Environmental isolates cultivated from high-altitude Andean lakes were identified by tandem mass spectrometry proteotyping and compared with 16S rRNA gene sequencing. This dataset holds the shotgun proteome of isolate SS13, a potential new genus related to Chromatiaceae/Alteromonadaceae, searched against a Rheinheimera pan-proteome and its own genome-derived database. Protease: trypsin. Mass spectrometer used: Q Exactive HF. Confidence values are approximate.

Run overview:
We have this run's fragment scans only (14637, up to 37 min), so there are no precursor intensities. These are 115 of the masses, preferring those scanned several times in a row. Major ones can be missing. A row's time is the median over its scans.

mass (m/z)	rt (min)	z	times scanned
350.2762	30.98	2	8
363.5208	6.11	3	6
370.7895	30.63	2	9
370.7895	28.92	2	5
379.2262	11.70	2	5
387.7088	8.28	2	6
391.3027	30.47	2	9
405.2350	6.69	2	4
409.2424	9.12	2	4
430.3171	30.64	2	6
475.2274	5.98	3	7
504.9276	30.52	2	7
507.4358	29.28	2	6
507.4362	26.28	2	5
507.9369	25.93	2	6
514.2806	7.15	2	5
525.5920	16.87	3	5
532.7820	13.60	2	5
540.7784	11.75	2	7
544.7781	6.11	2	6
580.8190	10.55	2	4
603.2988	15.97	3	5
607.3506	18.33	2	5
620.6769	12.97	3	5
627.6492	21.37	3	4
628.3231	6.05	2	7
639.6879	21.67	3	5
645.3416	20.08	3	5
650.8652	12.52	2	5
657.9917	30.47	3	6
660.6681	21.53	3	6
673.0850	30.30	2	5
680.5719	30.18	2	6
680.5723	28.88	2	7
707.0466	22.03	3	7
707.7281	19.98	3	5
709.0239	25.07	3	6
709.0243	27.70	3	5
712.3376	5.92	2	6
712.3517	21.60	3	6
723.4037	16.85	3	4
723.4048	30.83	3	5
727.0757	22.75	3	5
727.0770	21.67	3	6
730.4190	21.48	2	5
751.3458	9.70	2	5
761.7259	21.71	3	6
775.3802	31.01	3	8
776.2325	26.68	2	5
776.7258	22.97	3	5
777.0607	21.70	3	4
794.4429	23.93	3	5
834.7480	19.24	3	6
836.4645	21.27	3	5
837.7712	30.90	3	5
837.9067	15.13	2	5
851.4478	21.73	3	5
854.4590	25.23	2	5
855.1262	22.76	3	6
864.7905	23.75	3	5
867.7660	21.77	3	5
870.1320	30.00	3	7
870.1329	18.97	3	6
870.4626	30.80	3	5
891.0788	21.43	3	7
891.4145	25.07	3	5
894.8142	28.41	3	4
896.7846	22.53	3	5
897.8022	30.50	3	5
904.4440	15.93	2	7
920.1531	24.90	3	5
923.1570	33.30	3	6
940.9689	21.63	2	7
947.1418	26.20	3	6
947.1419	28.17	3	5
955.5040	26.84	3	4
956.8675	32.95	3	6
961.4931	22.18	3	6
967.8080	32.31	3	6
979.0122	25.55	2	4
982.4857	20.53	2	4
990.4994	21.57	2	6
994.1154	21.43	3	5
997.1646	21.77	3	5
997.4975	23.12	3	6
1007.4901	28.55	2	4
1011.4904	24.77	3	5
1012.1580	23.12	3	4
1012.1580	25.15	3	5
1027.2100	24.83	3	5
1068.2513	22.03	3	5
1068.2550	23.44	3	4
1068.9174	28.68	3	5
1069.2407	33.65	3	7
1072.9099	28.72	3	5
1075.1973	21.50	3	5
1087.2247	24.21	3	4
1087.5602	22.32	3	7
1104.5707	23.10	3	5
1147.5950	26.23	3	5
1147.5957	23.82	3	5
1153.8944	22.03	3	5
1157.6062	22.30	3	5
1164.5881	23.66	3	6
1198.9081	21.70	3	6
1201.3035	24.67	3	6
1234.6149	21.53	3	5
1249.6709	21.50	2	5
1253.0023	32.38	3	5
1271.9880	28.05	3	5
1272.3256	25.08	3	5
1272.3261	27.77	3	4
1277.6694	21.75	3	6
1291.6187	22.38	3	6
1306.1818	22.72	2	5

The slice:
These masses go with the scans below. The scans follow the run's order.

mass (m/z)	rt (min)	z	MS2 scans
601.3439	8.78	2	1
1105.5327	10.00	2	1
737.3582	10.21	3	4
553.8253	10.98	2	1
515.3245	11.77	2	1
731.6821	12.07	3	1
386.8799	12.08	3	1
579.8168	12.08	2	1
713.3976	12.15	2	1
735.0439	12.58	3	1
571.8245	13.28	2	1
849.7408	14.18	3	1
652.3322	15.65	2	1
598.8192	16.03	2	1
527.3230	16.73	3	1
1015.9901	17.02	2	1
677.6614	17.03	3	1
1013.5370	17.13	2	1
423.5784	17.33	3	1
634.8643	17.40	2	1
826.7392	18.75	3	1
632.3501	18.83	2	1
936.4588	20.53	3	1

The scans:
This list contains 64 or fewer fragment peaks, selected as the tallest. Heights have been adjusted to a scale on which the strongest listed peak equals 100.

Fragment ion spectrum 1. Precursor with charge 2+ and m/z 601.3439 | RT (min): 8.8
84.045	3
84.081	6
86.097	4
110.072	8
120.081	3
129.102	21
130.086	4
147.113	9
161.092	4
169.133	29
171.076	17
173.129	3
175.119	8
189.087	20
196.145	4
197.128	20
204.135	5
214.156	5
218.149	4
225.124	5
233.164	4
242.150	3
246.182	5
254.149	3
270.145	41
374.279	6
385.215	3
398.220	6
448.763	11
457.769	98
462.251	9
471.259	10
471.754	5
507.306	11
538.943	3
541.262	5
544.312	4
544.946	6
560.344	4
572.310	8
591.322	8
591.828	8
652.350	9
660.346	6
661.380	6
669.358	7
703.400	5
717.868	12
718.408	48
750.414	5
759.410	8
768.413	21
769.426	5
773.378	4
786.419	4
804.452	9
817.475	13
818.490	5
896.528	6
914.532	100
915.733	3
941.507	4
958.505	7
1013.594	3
Matched peaks:
y1 147.113
y2 246.182
y3 374.279
y5 560.344
y6 661.380
y7 718.408
y8 817.475
y9 914.532
y9++ 457.769
y10 1013.594
y10++ 507.306
b2 189.087
b4 385.215
y1-H2O 129.102
y1-NH3 130.086
y9-H2O 896.528
y9-H2O++ 448.763
b2-H2O 171.076
b3-H2O 270.145
a2 161.092
internal VP-CO 169.133
internal VP 197.128
internal PVG 254.149
internal PVGTAD 541.262
imm. K-NH3 84.081
Peptide: STVPVGTADKVK 99%

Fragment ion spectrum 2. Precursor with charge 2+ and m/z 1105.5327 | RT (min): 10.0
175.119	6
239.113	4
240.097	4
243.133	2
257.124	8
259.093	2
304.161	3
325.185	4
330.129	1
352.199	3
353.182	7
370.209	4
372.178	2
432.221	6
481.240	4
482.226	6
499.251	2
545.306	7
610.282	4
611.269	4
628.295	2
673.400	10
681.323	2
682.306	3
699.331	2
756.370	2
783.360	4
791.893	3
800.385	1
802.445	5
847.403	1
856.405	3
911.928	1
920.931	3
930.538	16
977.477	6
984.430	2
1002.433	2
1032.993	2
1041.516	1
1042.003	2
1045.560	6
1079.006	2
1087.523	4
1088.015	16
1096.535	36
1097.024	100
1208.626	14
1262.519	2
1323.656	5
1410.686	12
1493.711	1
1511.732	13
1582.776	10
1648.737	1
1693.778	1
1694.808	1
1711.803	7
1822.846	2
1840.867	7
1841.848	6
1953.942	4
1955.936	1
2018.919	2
Matched peaks:
y1 175.119
y2 304.161
y3 432.221
y4 545.306
y5 673.400
y6 802.445
y7 930.538
y8 1045.560
y9 1208.626
y10 1323.656
y11 1410.686
y12 1511.732
y12++ 756.370
y13 1582.776
y13++ 791.893
y14 1711.803
y14++ 856.405
y15 1840.867
y15++ 920.931
y16 1953.942
y16++ 977.477
y17++ 1041.516
b2 257.124
b3 370.209
b4 499.251
b5 628.295
b6 699.331
b7 800.385
b9 1002.433
y12-H2O 1493.711
y14-H2O++ 847.403
y15-H2O 1822.846
y15-H2O++ 911.928
y17-NH3++ 1032.993
b2-H2O 239.113
b2-NH3 240.097
b3-H2O 352.199
b3-NH3 353.182
b4-H2O 481.240
b4-NH3 482.226
b5-H2O 610.282
b5-NH3 611.269
b6-H2O 681.323
b6-NH3 682.306
b7-NH3 783.360
b9-H2O 984.430
b11-H2O 1262.519
b14-NH3 1648.737
b17-NH3 2018.919
p-H2O++ 1096.535
p-NH3++ 1097.024
internal IE 243.133
internal EE 259.093
internal EEA 330.129
internal IEE 372.178
Peptide: QQIEEATSDYDKEKLQER 99%

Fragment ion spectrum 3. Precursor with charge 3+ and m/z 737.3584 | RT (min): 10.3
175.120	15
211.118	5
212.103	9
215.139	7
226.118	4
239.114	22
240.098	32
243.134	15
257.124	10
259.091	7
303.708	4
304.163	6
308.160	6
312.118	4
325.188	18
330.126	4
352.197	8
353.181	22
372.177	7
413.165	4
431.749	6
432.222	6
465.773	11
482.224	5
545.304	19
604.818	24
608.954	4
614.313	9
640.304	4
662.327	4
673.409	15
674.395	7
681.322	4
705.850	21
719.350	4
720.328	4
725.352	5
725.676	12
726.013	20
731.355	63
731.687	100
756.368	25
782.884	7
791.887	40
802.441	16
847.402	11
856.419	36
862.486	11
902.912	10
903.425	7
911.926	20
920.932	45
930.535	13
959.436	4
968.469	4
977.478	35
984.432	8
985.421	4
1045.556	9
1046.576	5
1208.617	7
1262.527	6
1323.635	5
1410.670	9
The same neutral mass as scan 2, at another charge and at about the same time. The peaks in common include scan 2's y9, y10, y11, y12++, y13++, y14++, y15++ and y16++.
Matched peaks:
y1 175.120
y2 304.163
y3 432.222
y4 545.304
y5 673.409
y6 802.441
y7 930.535
y7++ 465.773
y8 1045.556
y9 1208.617
y9++ 604.818
y10 1323.635
y10++ 662.327
y11 1410.670
y11++ 705.850
y12++ 756.368
y13++ 791.887
y14++ 856.419
y15++ 920.932
y16++ 977.478
b2 257.124
y13-H2O++ 782.884
y14-H2O++ 847.402
y15-H2O++ 911.926
y16-H2O++ 968.469
b2-H2O 239.114
b2-NH3 240.098
b3-H2O 352.197
b3-NH3 353.181
b4-NH3 482.224
b6-H2O 681.322
b9-H2O 984.432
b9-NH3 985.421
b11-H2O 1262.527
p-H2O+++ 731.355
p-NH3+++ 731.687
internal IE-CO 215.139
internal IE 243.134
internal EE 259.091
internal IEE 372.177
Peptide: QQIEEATSDYDKEKLQER 99%

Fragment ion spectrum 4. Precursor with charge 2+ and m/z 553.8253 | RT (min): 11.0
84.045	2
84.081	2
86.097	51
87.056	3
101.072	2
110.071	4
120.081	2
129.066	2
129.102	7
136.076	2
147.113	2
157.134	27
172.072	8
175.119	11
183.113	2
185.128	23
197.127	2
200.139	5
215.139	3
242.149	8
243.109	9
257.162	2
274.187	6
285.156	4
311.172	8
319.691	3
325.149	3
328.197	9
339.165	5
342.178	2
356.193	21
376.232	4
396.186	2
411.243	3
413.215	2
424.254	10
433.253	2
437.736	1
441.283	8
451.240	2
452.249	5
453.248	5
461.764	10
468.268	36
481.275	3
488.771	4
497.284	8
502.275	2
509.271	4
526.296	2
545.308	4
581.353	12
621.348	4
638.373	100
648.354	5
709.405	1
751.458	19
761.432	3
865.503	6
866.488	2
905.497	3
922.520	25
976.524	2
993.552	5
Matched peaks:
y1 175.119
y2 274.187
y3 411.243
y4 468.268
y5 581.353
y6 638.373
y6++ 319.691
y7 751.458
y7++ 376.232
y8 865.503
y8++ 433.253
y9 922.520
y9++ 461.764
y10 993.552
y10++ 497.284
b2 185.128
b3 242.149
b4 356.193
b6 526.296
y2-NH3 257.162
y4-NH3 451.240
y6-NH3 621.348
y9-NH3 905.497
y9-NH3++ 453.248
y10-NH3 976.524
y10-NH3++ 488.771
b4-NH3 339.165
b5-NH3 452.249
b6-NH3 509.271
a2 157.134
a4 328.197
p-NH3++ 545.308
internal AG-CO 101.072
internal AG 129.066
internal GN 172.072
internal AGN 243.109
internal GNI 285.156
internal GNIG 342.178
imm. L/I 86.097
imm. N 87.056
imm. H 110.071
Peptide: LAGNIGIGHVR 99%

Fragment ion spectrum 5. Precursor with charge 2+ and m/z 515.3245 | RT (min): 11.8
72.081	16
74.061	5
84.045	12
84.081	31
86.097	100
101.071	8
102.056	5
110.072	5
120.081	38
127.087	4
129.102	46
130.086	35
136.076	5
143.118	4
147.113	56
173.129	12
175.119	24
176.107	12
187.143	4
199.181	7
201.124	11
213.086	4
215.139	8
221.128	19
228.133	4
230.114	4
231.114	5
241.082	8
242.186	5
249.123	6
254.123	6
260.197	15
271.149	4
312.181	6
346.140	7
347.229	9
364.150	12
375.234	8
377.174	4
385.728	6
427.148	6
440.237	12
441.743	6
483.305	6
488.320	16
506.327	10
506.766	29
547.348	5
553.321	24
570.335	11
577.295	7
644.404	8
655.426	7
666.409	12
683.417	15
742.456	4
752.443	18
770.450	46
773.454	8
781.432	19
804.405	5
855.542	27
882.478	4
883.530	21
Matched peaks:
y1 147.113
y2 260.197
y3 347.229
y5 547.348
b2 271.149
b4 483.305
b5 570.335
b6 683.417
b7 770.450
b7++ 385.728
b8 883.530
y1-H2O 129.102
y1-NH3 130.086
y2-H2O 242.186
b2-NH3 254.123
b7-H2O 752.443
a6 655.426
a7 742.456
a8 855.542
internal IS-CO 173.129
internal IS 201.124
imm. V 72.081
imm. K-NH3 84.081
imm. L/I 86.097
Peptide: NRVISLSIK 99%

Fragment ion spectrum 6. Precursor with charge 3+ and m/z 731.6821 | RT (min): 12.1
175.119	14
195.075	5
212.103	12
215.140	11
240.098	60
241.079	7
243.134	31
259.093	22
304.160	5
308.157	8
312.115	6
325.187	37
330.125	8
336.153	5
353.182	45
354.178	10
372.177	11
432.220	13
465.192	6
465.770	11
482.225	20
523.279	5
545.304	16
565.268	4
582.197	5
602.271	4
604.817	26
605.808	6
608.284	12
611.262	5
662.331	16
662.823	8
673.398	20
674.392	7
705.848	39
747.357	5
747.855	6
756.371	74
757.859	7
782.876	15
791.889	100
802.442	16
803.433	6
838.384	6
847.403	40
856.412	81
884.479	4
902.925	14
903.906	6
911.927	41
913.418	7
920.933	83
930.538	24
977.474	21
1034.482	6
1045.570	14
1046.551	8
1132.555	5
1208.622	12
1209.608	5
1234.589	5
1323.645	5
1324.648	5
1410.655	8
Relative to scan 2, the neutral mass is about 17.03 Da lighter. The peaks in common include scan 2's y8, y9, y10, y12++, y13++, y14++, y15++ and y16++. Moved by the same mass: that scan's b2 to 240.098, b3 to 353.182, b4 to 482.225, b5 to 611.262.
Matched peaks:
y1 175.119
y2 304.160
y3 432.220
y4 545.304
y5 673.398
y6 802.442
y7 930.538
y7++ 465.770
y8 1045.570
y9 1208.622
y9++ 604.817
y10 1323.645
y10++ 662.331
y11++ 705.848
y12++ 756.371
y13++ 791.889
y14++ 856.412
y15++ 920.933
y16++ 977.474
b2 240.098
b3 353.182
b4 482.225
b5 611.262
y12-NH3++ 747.855
y13-H2O++ 782.876
y14-H2O++ 847.403
y15-H2O++ 911.927
b3-NH3 336.153
a2 212.103
a3 325.187
internal IE-CO 215.140
internal IE 243.134
internal EE 259.093
internal IEE 372.177
y10 M+1 1324.648
Peptide: [Gln->pyro-Glu]-QQIEEATSDYDKEKLQER 99%

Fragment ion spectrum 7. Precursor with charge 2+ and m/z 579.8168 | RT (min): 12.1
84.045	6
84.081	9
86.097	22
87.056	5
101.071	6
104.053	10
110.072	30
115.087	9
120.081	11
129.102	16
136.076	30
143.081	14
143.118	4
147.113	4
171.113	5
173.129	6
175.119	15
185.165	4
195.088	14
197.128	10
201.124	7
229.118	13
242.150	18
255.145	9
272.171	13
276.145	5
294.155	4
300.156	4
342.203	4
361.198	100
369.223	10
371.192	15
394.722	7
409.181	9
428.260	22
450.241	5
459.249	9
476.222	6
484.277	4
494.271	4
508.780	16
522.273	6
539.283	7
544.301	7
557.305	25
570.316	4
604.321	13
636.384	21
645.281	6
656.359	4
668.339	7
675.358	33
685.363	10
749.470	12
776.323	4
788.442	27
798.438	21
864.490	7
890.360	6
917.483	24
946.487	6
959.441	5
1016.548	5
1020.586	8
Matched peaks:
y1 175.119
y2 361.198
y3 476.222
y4 604.321
y5 675.358
y6 788.442
y6++ 394.722
y7 917.483
y7++ 459.249
y8 1016.548
y8++ 508.780
y9++ 544.301
b2 143.081
b3 242.150
b4 371.192
b5 484.277
b8 798.438
y7-H2O++ 450.241
a2 115.087
internal AV-CO 143.118
internal AV 171.113
internal VE-CO 201.124
internal VE 229.118
internal AVE 300.156
internal VEL 342.203
imm. E-H2O 84.045
imm. K-NH3 84.081
imm. L/I 86.097
Peptide: AAVELAKDWR 99%
Apparently also in the isolation window: HGVDLPAVPPR (2+), giving b2 195.088, y2 272.171, b3 294.155, y3 369.223, b4 409.181, y6 636.384, y7 749.470, y8 864.490, y10 1020.586

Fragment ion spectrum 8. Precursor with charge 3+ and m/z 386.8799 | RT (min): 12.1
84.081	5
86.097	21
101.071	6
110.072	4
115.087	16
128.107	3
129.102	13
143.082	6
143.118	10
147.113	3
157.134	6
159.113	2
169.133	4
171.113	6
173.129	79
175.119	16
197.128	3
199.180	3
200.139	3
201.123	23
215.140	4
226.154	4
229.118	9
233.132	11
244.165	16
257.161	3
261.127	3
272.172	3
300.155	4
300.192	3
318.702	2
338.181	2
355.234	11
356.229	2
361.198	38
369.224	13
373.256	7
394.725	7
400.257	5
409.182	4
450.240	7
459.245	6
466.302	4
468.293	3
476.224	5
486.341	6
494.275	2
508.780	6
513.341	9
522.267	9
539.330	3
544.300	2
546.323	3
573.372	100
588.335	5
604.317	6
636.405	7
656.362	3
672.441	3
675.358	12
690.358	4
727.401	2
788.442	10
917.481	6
Same neutral mass as scan 7, in a different charge state and at about the same time. Recurring here: that scan's y4, y5, y6, y6++, y7, y7++, y8++ and y9++.
Matched peaks:
y1 175.119
y2 361.198
y3 476.224
y4 604.317
y5 675.358
y5++ 338.181
y6 788.442
y6++ 394.725
y7 917.481
y7++ 459.245
y8++ 508.780
y9++ 544.300
b2 143.082
y7-H2O++ 450.240
a2 115.087
internal AVE 300.155
imm. K-NH3 84.081
imm. L/I 86.097
Peptide: AAVELAKDWR 99%
Apparently also in the isolation window: HGVDLPAVPPR (3+), giving y2 272.172, y3 369.224, b4 409.182, y4 468.293, b5 522.267, y5 539.330, b7 690.358

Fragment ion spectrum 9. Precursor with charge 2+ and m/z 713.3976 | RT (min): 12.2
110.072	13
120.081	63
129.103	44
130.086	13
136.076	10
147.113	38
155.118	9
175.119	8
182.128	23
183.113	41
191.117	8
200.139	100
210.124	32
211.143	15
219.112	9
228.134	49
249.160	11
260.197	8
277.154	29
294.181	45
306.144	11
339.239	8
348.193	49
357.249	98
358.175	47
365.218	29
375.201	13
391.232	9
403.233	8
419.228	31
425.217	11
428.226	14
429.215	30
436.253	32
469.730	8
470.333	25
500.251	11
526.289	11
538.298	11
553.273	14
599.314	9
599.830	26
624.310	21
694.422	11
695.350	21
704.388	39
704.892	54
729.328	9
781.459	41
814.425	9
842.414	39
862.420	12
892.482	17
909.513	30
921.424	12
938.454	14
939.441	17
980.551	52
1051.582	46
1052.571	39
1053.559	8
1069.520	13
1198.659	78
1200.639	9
Matched peaks:
y1 147.113
y2 260.197
y3 357.249
y4 470.333
y6 694.422
y7 781.459
y7++ 391.232
y8 909.513
y9 980.551
y10 1051.582
y11 1198.659
y11++ 599.830
b2 228.134
b3 375.201
y1-H2O 129.103
y1-NH3 130.086
y3-H2O 339.239
y8-NH3 892.482
b2-H2O 210.124
b3-NH3 358.175
b4-H2O 428.226
b4-NH3 429.215
b5-NH3 500.251
b9-H2O 938.454
b9-NH3 939.441
b9-H2O++ 469.730
a2 200.139
p-H2O++ 704.388
p-NH3++ 704.892
internal FA-CO 191.117
internal LP 211.143
internal FA 219.112
internal SSHL 425.217
imm. H 110.072
imm. F 120.081
Peptide: QVFAAQSSHLPLK 99%

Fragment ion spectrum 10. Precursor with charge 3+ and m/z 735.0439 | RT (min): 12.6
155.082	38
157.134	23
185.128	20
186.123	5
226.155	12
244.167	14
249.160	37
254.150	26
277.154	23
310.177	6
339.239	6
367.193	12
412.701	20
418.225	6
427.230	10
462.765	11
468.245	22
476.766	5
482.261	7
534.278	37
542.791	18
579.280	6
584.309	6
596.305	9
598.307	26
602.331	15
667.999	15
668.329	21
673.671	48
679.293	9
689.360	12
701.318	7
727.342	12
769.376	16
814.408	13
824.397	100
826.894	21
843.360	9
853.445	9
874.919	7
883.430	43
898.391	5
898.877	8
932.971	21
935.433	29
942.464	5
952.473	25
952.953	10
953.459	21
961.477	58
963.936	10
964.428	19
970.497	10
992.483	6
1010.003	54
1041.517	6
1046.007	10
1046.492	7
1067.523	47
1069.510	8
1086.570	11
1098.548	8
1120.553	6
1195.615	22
Matched peaks:
y2 310.177
y3 367.193
y4 468.245
y5 596.305
y6 727.342
y7 824.397
y7++ 412.701
y13++ 769.376
y14++ 826.894
y15++ 883.430
y16++ 932.971
y17++ 961.477
y18++ 1010.003
y18+++ 673.671
b2 185.128
y5-NH3 579.280
y8-NH3 935.433
y15-NH3++ 874.919
y17-NH3++ 952.953
a2 157.134
internal PG 155.082
internal PGV 254.150
internal PGVID 482.261
y17-NH3++ M+1 953.459
Peptide: IAPGVIDRQSVDQPMQTGYK 99%

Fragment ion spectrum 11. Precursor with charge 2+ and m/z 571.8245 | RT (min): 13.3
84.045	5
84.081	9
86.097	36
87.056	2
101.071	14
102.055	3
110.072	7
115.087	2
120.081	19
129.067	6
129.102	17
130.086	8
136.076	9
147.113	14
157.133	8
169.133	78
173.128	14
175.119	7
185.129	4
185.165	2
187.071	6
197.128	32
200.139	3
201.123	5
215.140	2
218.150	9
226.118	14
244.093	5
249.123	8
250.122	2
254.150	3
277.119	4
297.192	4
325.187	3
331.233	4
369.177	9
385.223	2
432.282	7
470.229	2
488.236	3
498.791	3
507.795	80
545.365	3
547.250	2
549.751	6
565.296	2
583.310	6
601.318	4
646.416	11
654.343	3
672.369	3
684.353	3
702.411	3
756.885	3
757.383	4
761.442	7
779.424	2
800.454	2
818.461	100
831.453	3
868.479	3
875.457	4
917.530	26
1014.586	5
Matched peaks:
y1 147.113
y2 218.150
y3 331.233
y4 432.282
y5 545.365
y6 646.416
y7 761.442
y8 818.461
y9 917.530
y10 1014.586
y10++ 507.795
b2 129.067
b3 226.118
b4 325.187
y1-H2O 129.102
y1-NH3 130.086
y2-H2O 200.139
y2-NH3 201.123
y8-H2O 800.454
y10-H2O++ 498.791
a2 101.071
a4 297.192
internal LA-CO 157.133
internal PV-CO 169.133
internal LA 185.129
internal PV 197.128
internal TL 215.140
internal PVG 254.150
internal PVGD 369.177
internal PVGDTL 583.310
imm. K-NH3 84.081
imm. L/I 86.097
Peptide: GAPVGDTLTLAK 99%

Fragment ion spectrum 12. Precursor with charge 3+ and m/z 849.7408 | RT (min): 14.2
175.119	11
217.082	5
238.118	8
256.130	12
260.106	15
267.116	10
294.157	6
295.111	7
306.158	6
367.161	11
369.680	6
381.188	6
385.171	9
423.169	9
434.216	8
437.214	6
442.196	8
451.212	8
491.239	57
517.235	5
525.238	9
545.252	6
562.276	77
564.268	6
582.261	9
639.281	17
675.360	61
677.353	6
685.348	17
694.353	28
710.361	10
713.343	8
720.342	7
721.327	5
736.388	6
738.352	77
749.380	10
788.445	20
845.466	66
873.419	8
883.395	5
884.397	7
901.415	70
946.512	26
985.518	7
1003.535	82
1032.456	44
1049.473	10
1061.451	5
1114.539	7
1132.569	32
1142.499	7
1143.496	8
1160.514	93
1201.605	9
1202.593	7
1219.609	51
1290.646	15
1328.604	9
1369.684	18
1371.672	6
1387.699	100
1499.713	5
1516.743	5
Matched peaks:
y1 175.119
y2 306.158
y4 434.216
y5 491.239
y6 562.276
y7 675.360
y8 788.445
y9 845.466
y10 946.512
y11 1003.535
y12 1132.569
y15 1387.699
y15++ 694.353
b3 294.157
b4 381.188
b6 525.238
b7 639.281
b8 738.352
b8++ 369.680
b9 901.415
b9++ 451.212
b10 1032.456
b11 1160.514
y6-NH3 545.252
y11-H2O 985.518
y15-H2O 1369.684
y15-H2O++ 685.348
y16-H2O++ 749.380
b8-H2O 720.342
b8-NH3 721.327
b9-NH3 884.397
b11-H2O 1142.499
b11-NH3 1143.496
a8 710.361
a9 873.419
internal P[Oxidation]AA 256.130
internal MQ 260.106
internal YM-CO 267.116
internal YM 295.111
internal P[Oxidation]AAE 385.171
internal YMQ 423.169
internal P[Oxidation]AAEG 442.196
Peptide: GVHSGSNVYMQP[Oxidation]AAEGTGLIAGGAMR 99%

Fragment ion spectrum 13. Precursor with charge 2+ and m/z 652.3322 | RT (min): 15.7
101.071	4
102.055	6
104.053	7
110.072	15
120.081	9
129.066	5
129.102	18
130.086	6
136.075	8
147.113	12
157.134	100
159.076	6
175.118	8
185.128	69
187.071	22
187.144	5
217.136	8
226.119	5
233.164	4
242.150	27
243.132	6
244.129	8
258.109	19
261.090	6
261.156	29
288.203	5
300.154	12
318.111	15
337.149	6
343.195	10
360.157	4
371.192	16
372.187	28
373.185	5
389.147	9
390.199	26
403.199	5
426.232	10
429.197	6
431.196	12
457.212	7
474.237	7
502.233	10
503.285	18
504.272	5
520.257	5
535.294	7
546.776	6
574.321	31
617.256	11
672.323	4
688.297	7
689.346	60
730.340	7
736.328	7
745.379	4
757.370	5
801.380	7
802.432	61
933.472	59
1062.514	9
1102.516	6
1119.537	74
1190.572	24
Matched peaks:
y1 147.113
y2 261.156
y3 390.199
y4 503.285
y5 574.321
y6 689.346
y7 802.432
y8 933.472
y9 1062.514
y10 1119.537
y11 1190.572
b2 185.128
b3 242.150
b4 371.192
b5 502.233
b7 730.340
b8 801.380
y1-H2O 129.102
y1-NH3 130.086
y2-NH3 244.129
y3-H2O 372.187
y6-NH3 672.323
y10-NH3 1102.516
a2 157.134
a4 343.195
a5 474.237
internal AG-CO 101.071
internal AG 129.066
internal GE-CO 159.076
internal GE 187.071
internal IE 243.132
internal AGE 258.109
internal EM 261.090
internal LDA 300.154
internal GEM 318.111
internal MLD 360.157
internal AGEM 389.147
internal DAIE 429.197
internal GEML 431.196
imm. E 102.055
imm. M 104.053
Peptide: LAGEMLDAIENK 99%

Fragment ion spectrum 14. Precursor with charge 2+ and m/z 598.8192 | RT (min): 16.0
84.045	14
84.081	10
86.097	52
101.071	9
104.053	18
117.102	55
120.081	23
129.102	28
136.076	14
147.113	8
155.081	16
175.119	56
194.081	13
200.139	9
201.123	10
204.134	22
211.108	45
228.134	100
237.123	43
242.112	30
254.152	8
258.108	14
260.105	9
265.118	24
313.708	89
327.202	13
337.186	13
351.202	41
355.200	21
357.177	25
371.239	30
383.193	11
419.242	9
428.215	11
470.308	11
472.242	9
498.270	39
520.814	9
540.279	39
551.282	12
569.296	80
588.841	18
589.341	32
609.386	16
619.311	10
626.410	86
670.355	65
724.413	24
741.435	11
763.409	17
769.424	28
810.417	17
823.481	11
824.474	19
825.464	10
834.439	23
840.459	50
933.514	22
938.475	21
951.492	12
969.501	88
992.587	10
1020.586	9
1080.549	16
Matched peaks:
y1 147.113
y2 204.134
y3 351.202
y4 498.270
y6 670.355
y7 769.424
y8 840.459
y9 969.501
b2 228.134
b3 357.177
b4 428.215
y1-H2O 129.102
y9-H2O 951.492
y10-H2O++ 540.279
b2-NH3 211.108
a2 200.139
imm. E-H2O 84.045
imm. K-NH3 84.081
imm. Q 101.071
imm. F 120.081
Peptide: VQEAVTAFFGK 99%

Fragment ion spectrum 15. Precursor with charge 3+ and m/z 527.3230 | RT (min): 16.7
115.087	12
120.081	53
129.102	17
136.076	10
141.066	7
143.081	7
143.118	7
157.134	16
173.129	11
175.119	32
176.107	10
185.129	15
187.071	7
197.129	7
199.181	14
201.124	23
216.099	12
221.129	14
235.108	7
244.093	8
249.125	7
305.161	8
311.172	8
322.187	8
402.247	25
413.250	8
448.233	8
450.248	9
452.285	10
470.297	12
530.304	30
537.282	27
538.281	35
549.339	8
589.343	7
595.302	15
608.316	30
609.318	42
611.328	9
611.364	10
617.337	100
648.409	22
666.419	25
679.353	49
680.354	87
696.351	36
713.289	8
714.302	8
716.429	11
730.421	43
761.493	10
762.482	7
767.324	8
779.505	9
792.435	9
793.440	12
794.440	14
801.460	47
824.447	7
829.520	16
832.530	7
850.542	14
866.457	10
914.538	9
Matched peaks:
y1 175.119
y3 402.247
y4 530.304
y5 617.337
y6 730.421
y7 801.460
y8 914.538
b4 470.297
b6 666.419
b7 779.505
b8 850.542
b4-H2O 452.285
b5-H2O 549.339
b6-H2O 648.409
b7-H2O 761.493
b7-NH3 762.482
b8-H2O 832.530
Peptide: ELKVPVIALSQLNR 99%

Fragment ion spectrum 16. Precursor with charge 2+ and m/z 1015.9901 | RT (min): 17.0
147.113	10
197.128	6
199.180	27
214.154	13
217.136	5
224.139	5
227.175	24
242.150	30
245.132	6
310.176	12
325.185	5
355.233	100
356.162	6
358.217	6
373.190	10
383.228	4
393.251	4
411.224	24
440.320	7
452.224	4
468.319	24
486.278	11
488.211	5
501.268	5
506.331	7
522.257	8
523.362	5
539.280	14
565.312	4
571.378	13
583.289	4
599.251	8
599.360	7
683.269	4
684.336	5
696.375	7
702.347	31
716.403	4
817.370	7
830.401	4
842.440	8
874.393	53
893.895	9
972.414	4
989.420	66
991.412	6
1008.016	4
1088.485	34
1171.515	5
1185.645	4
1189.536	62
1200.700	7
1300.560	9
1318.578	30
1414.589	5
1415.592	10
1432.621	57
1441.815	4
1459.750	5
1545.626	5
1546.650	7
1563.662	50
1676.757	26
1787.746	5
Matched peaks:
y1 147.113
y2 310.176
y3 411.224
y4 539.280
y5 702.347
y6 817.370
y7 874.393
y8 989.420
y9 1088.485
y10 1189.536
y11 1318.578
y12 1432.621
y13 1563.662
y14 1676.757
b2 227.175
b3 355.233
b4 468.319
b5 599.360
b7 842.440
y4-NH3 522.257
y5-H2O 684.336
y10-H2O 1171.515
y11-H2O 1300.560
y12-NH3 1415.592
y15-H2O++ 893.895
b6-NH3 696.375
a2 199.180
a4 440.320
internal LQ-CO 214.154
internal LM-CO 217.136
internal LQ 242.150
internal LM 245.132
internal QLM 373.190
internal LQLM 486.278
Peptide: LLQLMNETVDGDYQTYK 99%

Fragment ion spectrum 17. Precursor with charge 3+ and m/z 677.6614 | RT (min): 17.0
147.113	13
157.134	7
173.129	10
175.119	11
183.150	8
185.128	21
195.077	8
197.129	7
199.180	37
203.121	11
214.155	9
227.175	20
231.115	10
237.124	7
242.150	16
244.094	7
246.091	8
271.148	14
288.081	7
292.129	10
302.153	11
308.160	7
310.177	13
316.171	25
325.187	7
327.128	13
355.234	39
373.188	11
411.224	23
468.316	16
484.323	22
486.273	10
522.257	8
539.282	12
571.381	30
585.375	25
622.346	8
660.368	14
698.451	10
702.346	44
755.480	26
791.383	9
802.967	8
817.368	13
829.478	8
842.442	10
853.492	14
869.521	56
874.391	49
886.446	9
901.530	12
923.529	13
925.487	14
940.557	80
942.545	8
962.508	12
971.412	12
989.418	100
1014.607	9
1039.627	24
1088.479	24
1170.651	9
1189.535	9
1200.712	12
Same neutral mass as scan 16, at another charge and at about the same time. Recurring here: scan 16's y3, y4, y5, y6, y7, y8, y9 and y10.
Matched peaks:
y1 147.113
y2 310.177
y3 411.224
y4 539.282
y5 702.346
y6 817.368
y7 874.391
y8 989.418
y9 1088.479
y10 1189.535
b2 227.175
b3 355.234
b4 468.316
b7 842.442
y4-NH3 522.257
y8-H2O 971.412
b8-H2O 925.487
a2 199.180
internal LQ-CO 214.155
internal LQ 242.150
internal NE 244.094
internal MN 246.091
internal DGD 288.081
internal YQ 292.129
internal QLM 373.188
internal LQLM 486.273
Peptide: LLQLMNETVDGDYQTYK 99%

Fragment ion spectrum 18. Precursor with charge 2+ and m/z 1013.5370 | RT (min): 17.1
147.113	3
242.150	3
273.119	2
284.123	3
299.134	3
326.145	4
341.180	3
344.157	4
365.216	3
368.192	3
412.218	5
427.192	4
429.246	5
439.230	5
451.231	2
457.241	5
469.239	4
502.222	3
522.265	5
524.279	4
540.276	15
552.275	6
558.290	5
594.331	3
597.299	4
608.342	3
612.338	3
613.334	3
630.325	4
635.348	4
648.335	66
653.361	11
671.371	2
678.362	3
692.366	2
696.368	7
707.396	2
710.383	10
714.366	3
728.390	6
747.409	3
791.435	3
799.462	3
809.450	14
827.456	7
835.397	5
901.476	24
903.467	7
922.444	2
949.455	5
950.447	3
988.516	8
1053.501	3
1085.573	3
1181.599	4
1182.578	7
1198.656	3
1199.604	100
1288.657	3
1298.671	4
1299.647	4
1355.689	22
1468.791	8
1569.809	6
Matched peaks:
y1 147.113
y3 365.216
y6 648.335
y7 747.409
y9 901.476
y10 988.516
y12 1199.604
y13 1298.671
y14 1355.689
y14++ 678.362
y15 1468.791
y16 1569.809
b4 273.119
b5 344.157
b6 457.241
b7 558.290
b8 671.371
b9 728.390
b10 827.456
y6-H2O 630.325
y12-H2O 1181.599
y12-NH3 1182.578
b5-H2O 326.145
b6-H2O 439.230
b7-H2O 540.276
b8-H2O 653.361
b9-H2O 710.383
b10-H2O 809.450
a6 429.246
a10 799.462
internal GAL 242.150
internal PAD 284.123
internal PNS 299.134
internal SPGV 341.180
internal GVPN 368.192
internal PNSPGV 552.275
Peptide: AGSGALTLGVPNSPGVPADFAK 99%

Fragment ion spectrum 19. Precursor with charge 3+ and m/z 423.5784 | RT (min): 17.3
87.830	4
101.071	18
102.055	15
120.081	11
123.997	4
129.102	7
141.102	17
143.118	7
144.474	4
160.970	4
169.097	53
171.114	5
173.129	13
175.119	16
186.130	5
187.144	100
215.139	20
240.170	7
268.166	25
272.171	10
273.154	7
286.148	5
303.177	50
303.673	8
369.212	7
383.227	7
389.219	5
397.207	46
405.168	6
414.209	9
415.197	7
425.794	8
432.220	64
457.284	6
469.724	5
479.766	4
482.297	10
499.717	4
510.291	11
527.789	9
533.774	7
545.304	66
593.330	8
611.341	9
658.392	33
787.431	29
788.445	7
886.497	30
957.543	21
Matched peaks:
y1 175.119
y2 303.177
y3 432.220
y4 545.304
y4++ 273.154
y5 658.392
y6 787.431
y7 886.497
y8 957.543
b2 215.139
b4 383.227
b5 482.297
b6 611.341
y2-NH3 286.148
y3-H2O 414.209
y3-NH3 415.197
b6-H2O 593.330
a2 187.144
internal PA-CO 141.102
internal AV-CO 143.118
internal PA 169.097
internal AV 171.114
internal PAV 268.166
internal PAVE 397.207
internal PAVEI 510.291
imm. Q 101.071
imm. E 102.055
Peptide: TLPAVEILEQR 99%

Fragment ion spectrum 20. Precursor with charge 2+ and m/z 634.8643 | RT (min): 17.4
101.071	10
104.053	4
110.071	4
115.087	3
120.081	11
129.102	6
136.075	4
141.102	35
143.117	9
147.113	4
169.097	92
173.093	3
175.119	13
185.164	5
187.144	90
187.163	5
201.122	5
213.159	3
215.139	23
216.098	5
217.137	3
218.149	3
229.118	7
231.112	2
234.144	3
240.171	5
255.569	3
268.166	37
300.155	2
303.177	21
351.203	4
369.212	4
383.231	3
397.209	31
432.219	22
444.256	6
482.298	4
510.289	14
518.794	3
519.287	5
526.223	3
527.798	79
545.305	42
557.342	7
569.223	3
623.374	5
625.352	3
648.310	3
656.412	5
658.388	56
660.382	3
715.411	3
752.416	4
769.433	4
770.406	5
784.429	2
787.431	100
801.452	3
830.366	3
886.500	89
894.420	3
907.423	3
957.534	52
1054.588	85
Same neutral mass as scan 19, at another charge and at about the same time. Shared peaks include scan 19's y1, y2, y3, y4, y5, y6, y7 and y8.
Matched peaks:
y1 175.119
y2 303.177
y3 432.219
y4 545.305
y5 658.388
y6 787.431
y7 886.500
y8 957.534
y9 1054.588
y9++ 527.798
b2 215.139
b4 383.231
b5 482.298
y6-NH3 770.406
y9-H2O++ 518.794
y9-NH3++ 519.287
a2 187.144
internal PA-CO 141.102
internal PA 169.097
internal VE-CO 201.122
internal VE 229.118
internal PAV 268.166
internal AVE 300.155
internal PAVE 397.209
internal PAVEI 510.289
internal PAVEIL 623.374
imm. Q 101.071
Peptide: TLPAVEILEQR 99%

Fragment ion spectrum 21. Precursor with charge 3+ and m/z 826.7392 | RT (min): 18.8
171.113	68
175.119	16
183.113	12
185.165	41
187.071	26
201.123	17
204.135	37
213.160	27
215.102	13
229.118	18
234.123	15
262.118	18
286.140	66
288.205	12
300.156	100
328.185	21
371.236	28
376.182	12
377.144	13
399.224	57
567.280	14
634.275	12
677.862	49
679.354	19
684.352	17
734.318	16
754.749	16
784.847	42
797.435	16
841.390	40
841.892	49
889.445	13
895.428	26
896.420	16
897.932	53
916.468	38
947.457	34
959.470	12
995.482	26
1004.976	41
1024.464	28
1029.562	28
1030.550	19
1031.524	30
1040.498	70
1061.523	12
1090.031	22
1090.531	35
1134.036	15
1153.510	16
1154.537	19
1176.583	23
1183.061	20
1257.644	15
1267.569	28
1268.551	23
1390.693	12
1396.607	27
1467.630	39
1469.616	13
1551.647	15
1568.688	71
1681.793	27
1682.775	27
Matched peaks:
y2 204.135
y4 376.182
y6 679.354
y8 895.428
y9 1024.464
y10 1153.510
y11 1267.569
y11++ 634.275
y12 1396.607
y13 1467.630
y13++ 734.318
y14 1568.688
y14++ 784.847
y15 1681.793
y15++ 841.390
y16++ 897.932
y17++ 947.457
y18++ 1004.976
y19++ 1040.498
y20++ 1090.031
y21++ 1154.537
y22++ 1183.061
b2 171.113
b3 300.156
b4 399.224
b7 684.352
b8 797.435
y14-NH3 1551.647
b6-H2O 567.280
internal VL-CO 185.165
internal GE 187.071
internal EV-CO 201.123
internal VL 213.160
internal DV 215.102
internal EV 229.118
internal GEV 286.140
internal DVL 328.185
y15++ M+1 841.892
y20++ M+1 1090.531
Peptide: LGEVADVLLTAENEESEFRGDGK 99%

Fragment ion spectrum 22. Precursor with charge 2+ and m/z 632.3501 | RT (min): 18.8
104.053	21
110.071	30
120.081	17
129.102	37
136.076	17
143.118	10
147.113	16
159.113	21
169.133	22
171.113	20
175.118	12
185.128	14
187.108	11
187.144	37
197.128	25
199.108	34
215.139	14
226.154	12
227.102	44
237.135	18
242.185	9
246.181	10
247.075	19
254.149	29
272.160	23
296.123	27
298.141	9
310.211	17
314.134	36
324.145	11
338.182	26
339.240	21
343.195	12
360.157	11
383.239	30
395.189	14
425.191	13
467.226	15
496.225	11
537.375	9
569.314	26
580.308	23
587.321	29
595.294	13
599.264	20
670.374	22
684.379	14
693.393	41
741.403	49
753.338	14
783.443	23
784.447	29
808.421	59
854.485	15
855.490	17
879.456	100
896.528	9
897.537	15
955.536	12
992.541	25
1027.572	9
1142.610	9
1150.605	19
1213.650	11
Matched peaks:
y1 175.118
y2 338.182
y3 467.226
y4 580.308
y5 693.393
y6 808.421
y7 879.456
y8 992.541
y10 1150.605
b2 171.113
b3 272.160
b3-H2O 254.149
a2 143.118
internal GTIA 343.195
imm. Y 136.076
Peptide: IGTIADLIEYR 95%

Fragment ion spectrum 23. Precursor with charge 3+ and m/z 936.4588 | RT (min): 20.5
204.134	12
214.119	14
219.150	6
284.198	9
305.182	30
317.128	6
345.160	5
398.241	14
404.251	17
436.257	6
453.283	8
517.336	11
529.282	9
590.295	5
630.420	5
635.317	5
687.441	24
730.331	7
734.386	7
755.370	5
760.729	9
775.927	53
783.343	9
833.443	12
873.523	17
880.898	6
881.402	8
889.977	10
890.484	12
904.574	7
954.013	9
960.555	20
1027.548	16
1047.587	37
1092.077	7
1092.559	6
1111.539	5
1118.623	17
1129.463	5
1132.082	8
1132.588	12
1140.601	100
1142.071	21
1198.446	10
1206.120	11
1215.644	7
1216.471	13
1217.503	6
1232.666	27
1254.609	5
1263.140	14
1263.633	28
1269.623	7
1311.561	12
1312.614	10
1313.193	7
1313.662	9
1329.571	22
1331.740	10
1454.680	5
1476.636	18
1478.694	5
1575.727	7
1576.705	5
Matched peaks:
y2 204.134
y3 305.182
y4 404.251
y5 517.336
y6 630.420
y7 687.441
y8 873.523
y9 960.555
y10 1047.587
y11 1118.623
y12 1232.666
y13 1331.740
b7 783.343
b11 1129.463
b13 1329.571
b14 1476.636
b17++ 880.898
y12-NH3 1215.644
b13-H2O 1311.561
internal GLL 284.198
b17++ M+1 881.402
Peptide: GDWSSHLGSSDSLFVNASSWGLLVTGK 99%

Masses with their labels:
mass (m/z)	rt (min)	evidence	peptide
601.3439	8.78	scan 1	STVPVGTADKVK
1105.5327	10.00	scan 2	QQIEEATSDYDKEKLQER
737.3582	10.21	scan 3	QQIEEATSDYDKEKLQER
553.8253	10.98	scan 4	LAGNIGIGHVR
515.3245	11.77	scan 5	NRVISLSIK
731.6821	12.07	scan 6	[Gln->pyro-Glu]-QQIEEATSDYDKEKLQER
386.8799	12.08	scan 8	AAVELAKDWR
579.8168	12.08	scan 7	AAVELAKDWR
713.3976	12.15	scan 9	QVFAAQSSHLPLK
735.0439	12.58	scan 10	IAPGVIDRQSVDQPMQTGYK
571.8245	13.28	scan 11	GAPVGDTLTLAK
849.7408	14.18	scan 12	GVHSGSNVYMQP[Oxidation]AAEGTGLIAGGAMR
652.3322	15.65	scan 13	LAGEMLDAIENK
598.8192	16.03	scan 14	VQEAVTAFFGK
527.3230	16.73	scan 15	ELKVPVIALSQLNR
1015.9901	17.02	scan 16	LLQLMNETVDGDYQTYK
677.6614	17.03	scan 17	LLQLMNETVDGDYQTYK
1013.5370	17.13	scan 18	AGSGALTLGVPNSPGVPADFAK
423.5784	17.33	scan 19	TLPAVEILEQR
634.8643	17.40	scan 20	TLPAVEILEQR
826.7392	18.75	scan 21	LGEVADVLLTAENEESEFRGDGK
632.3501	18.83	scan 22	IGTIADLIEYR
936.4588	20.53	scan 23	GDWSSHLGSSDSLFVNASSWGLLVTGK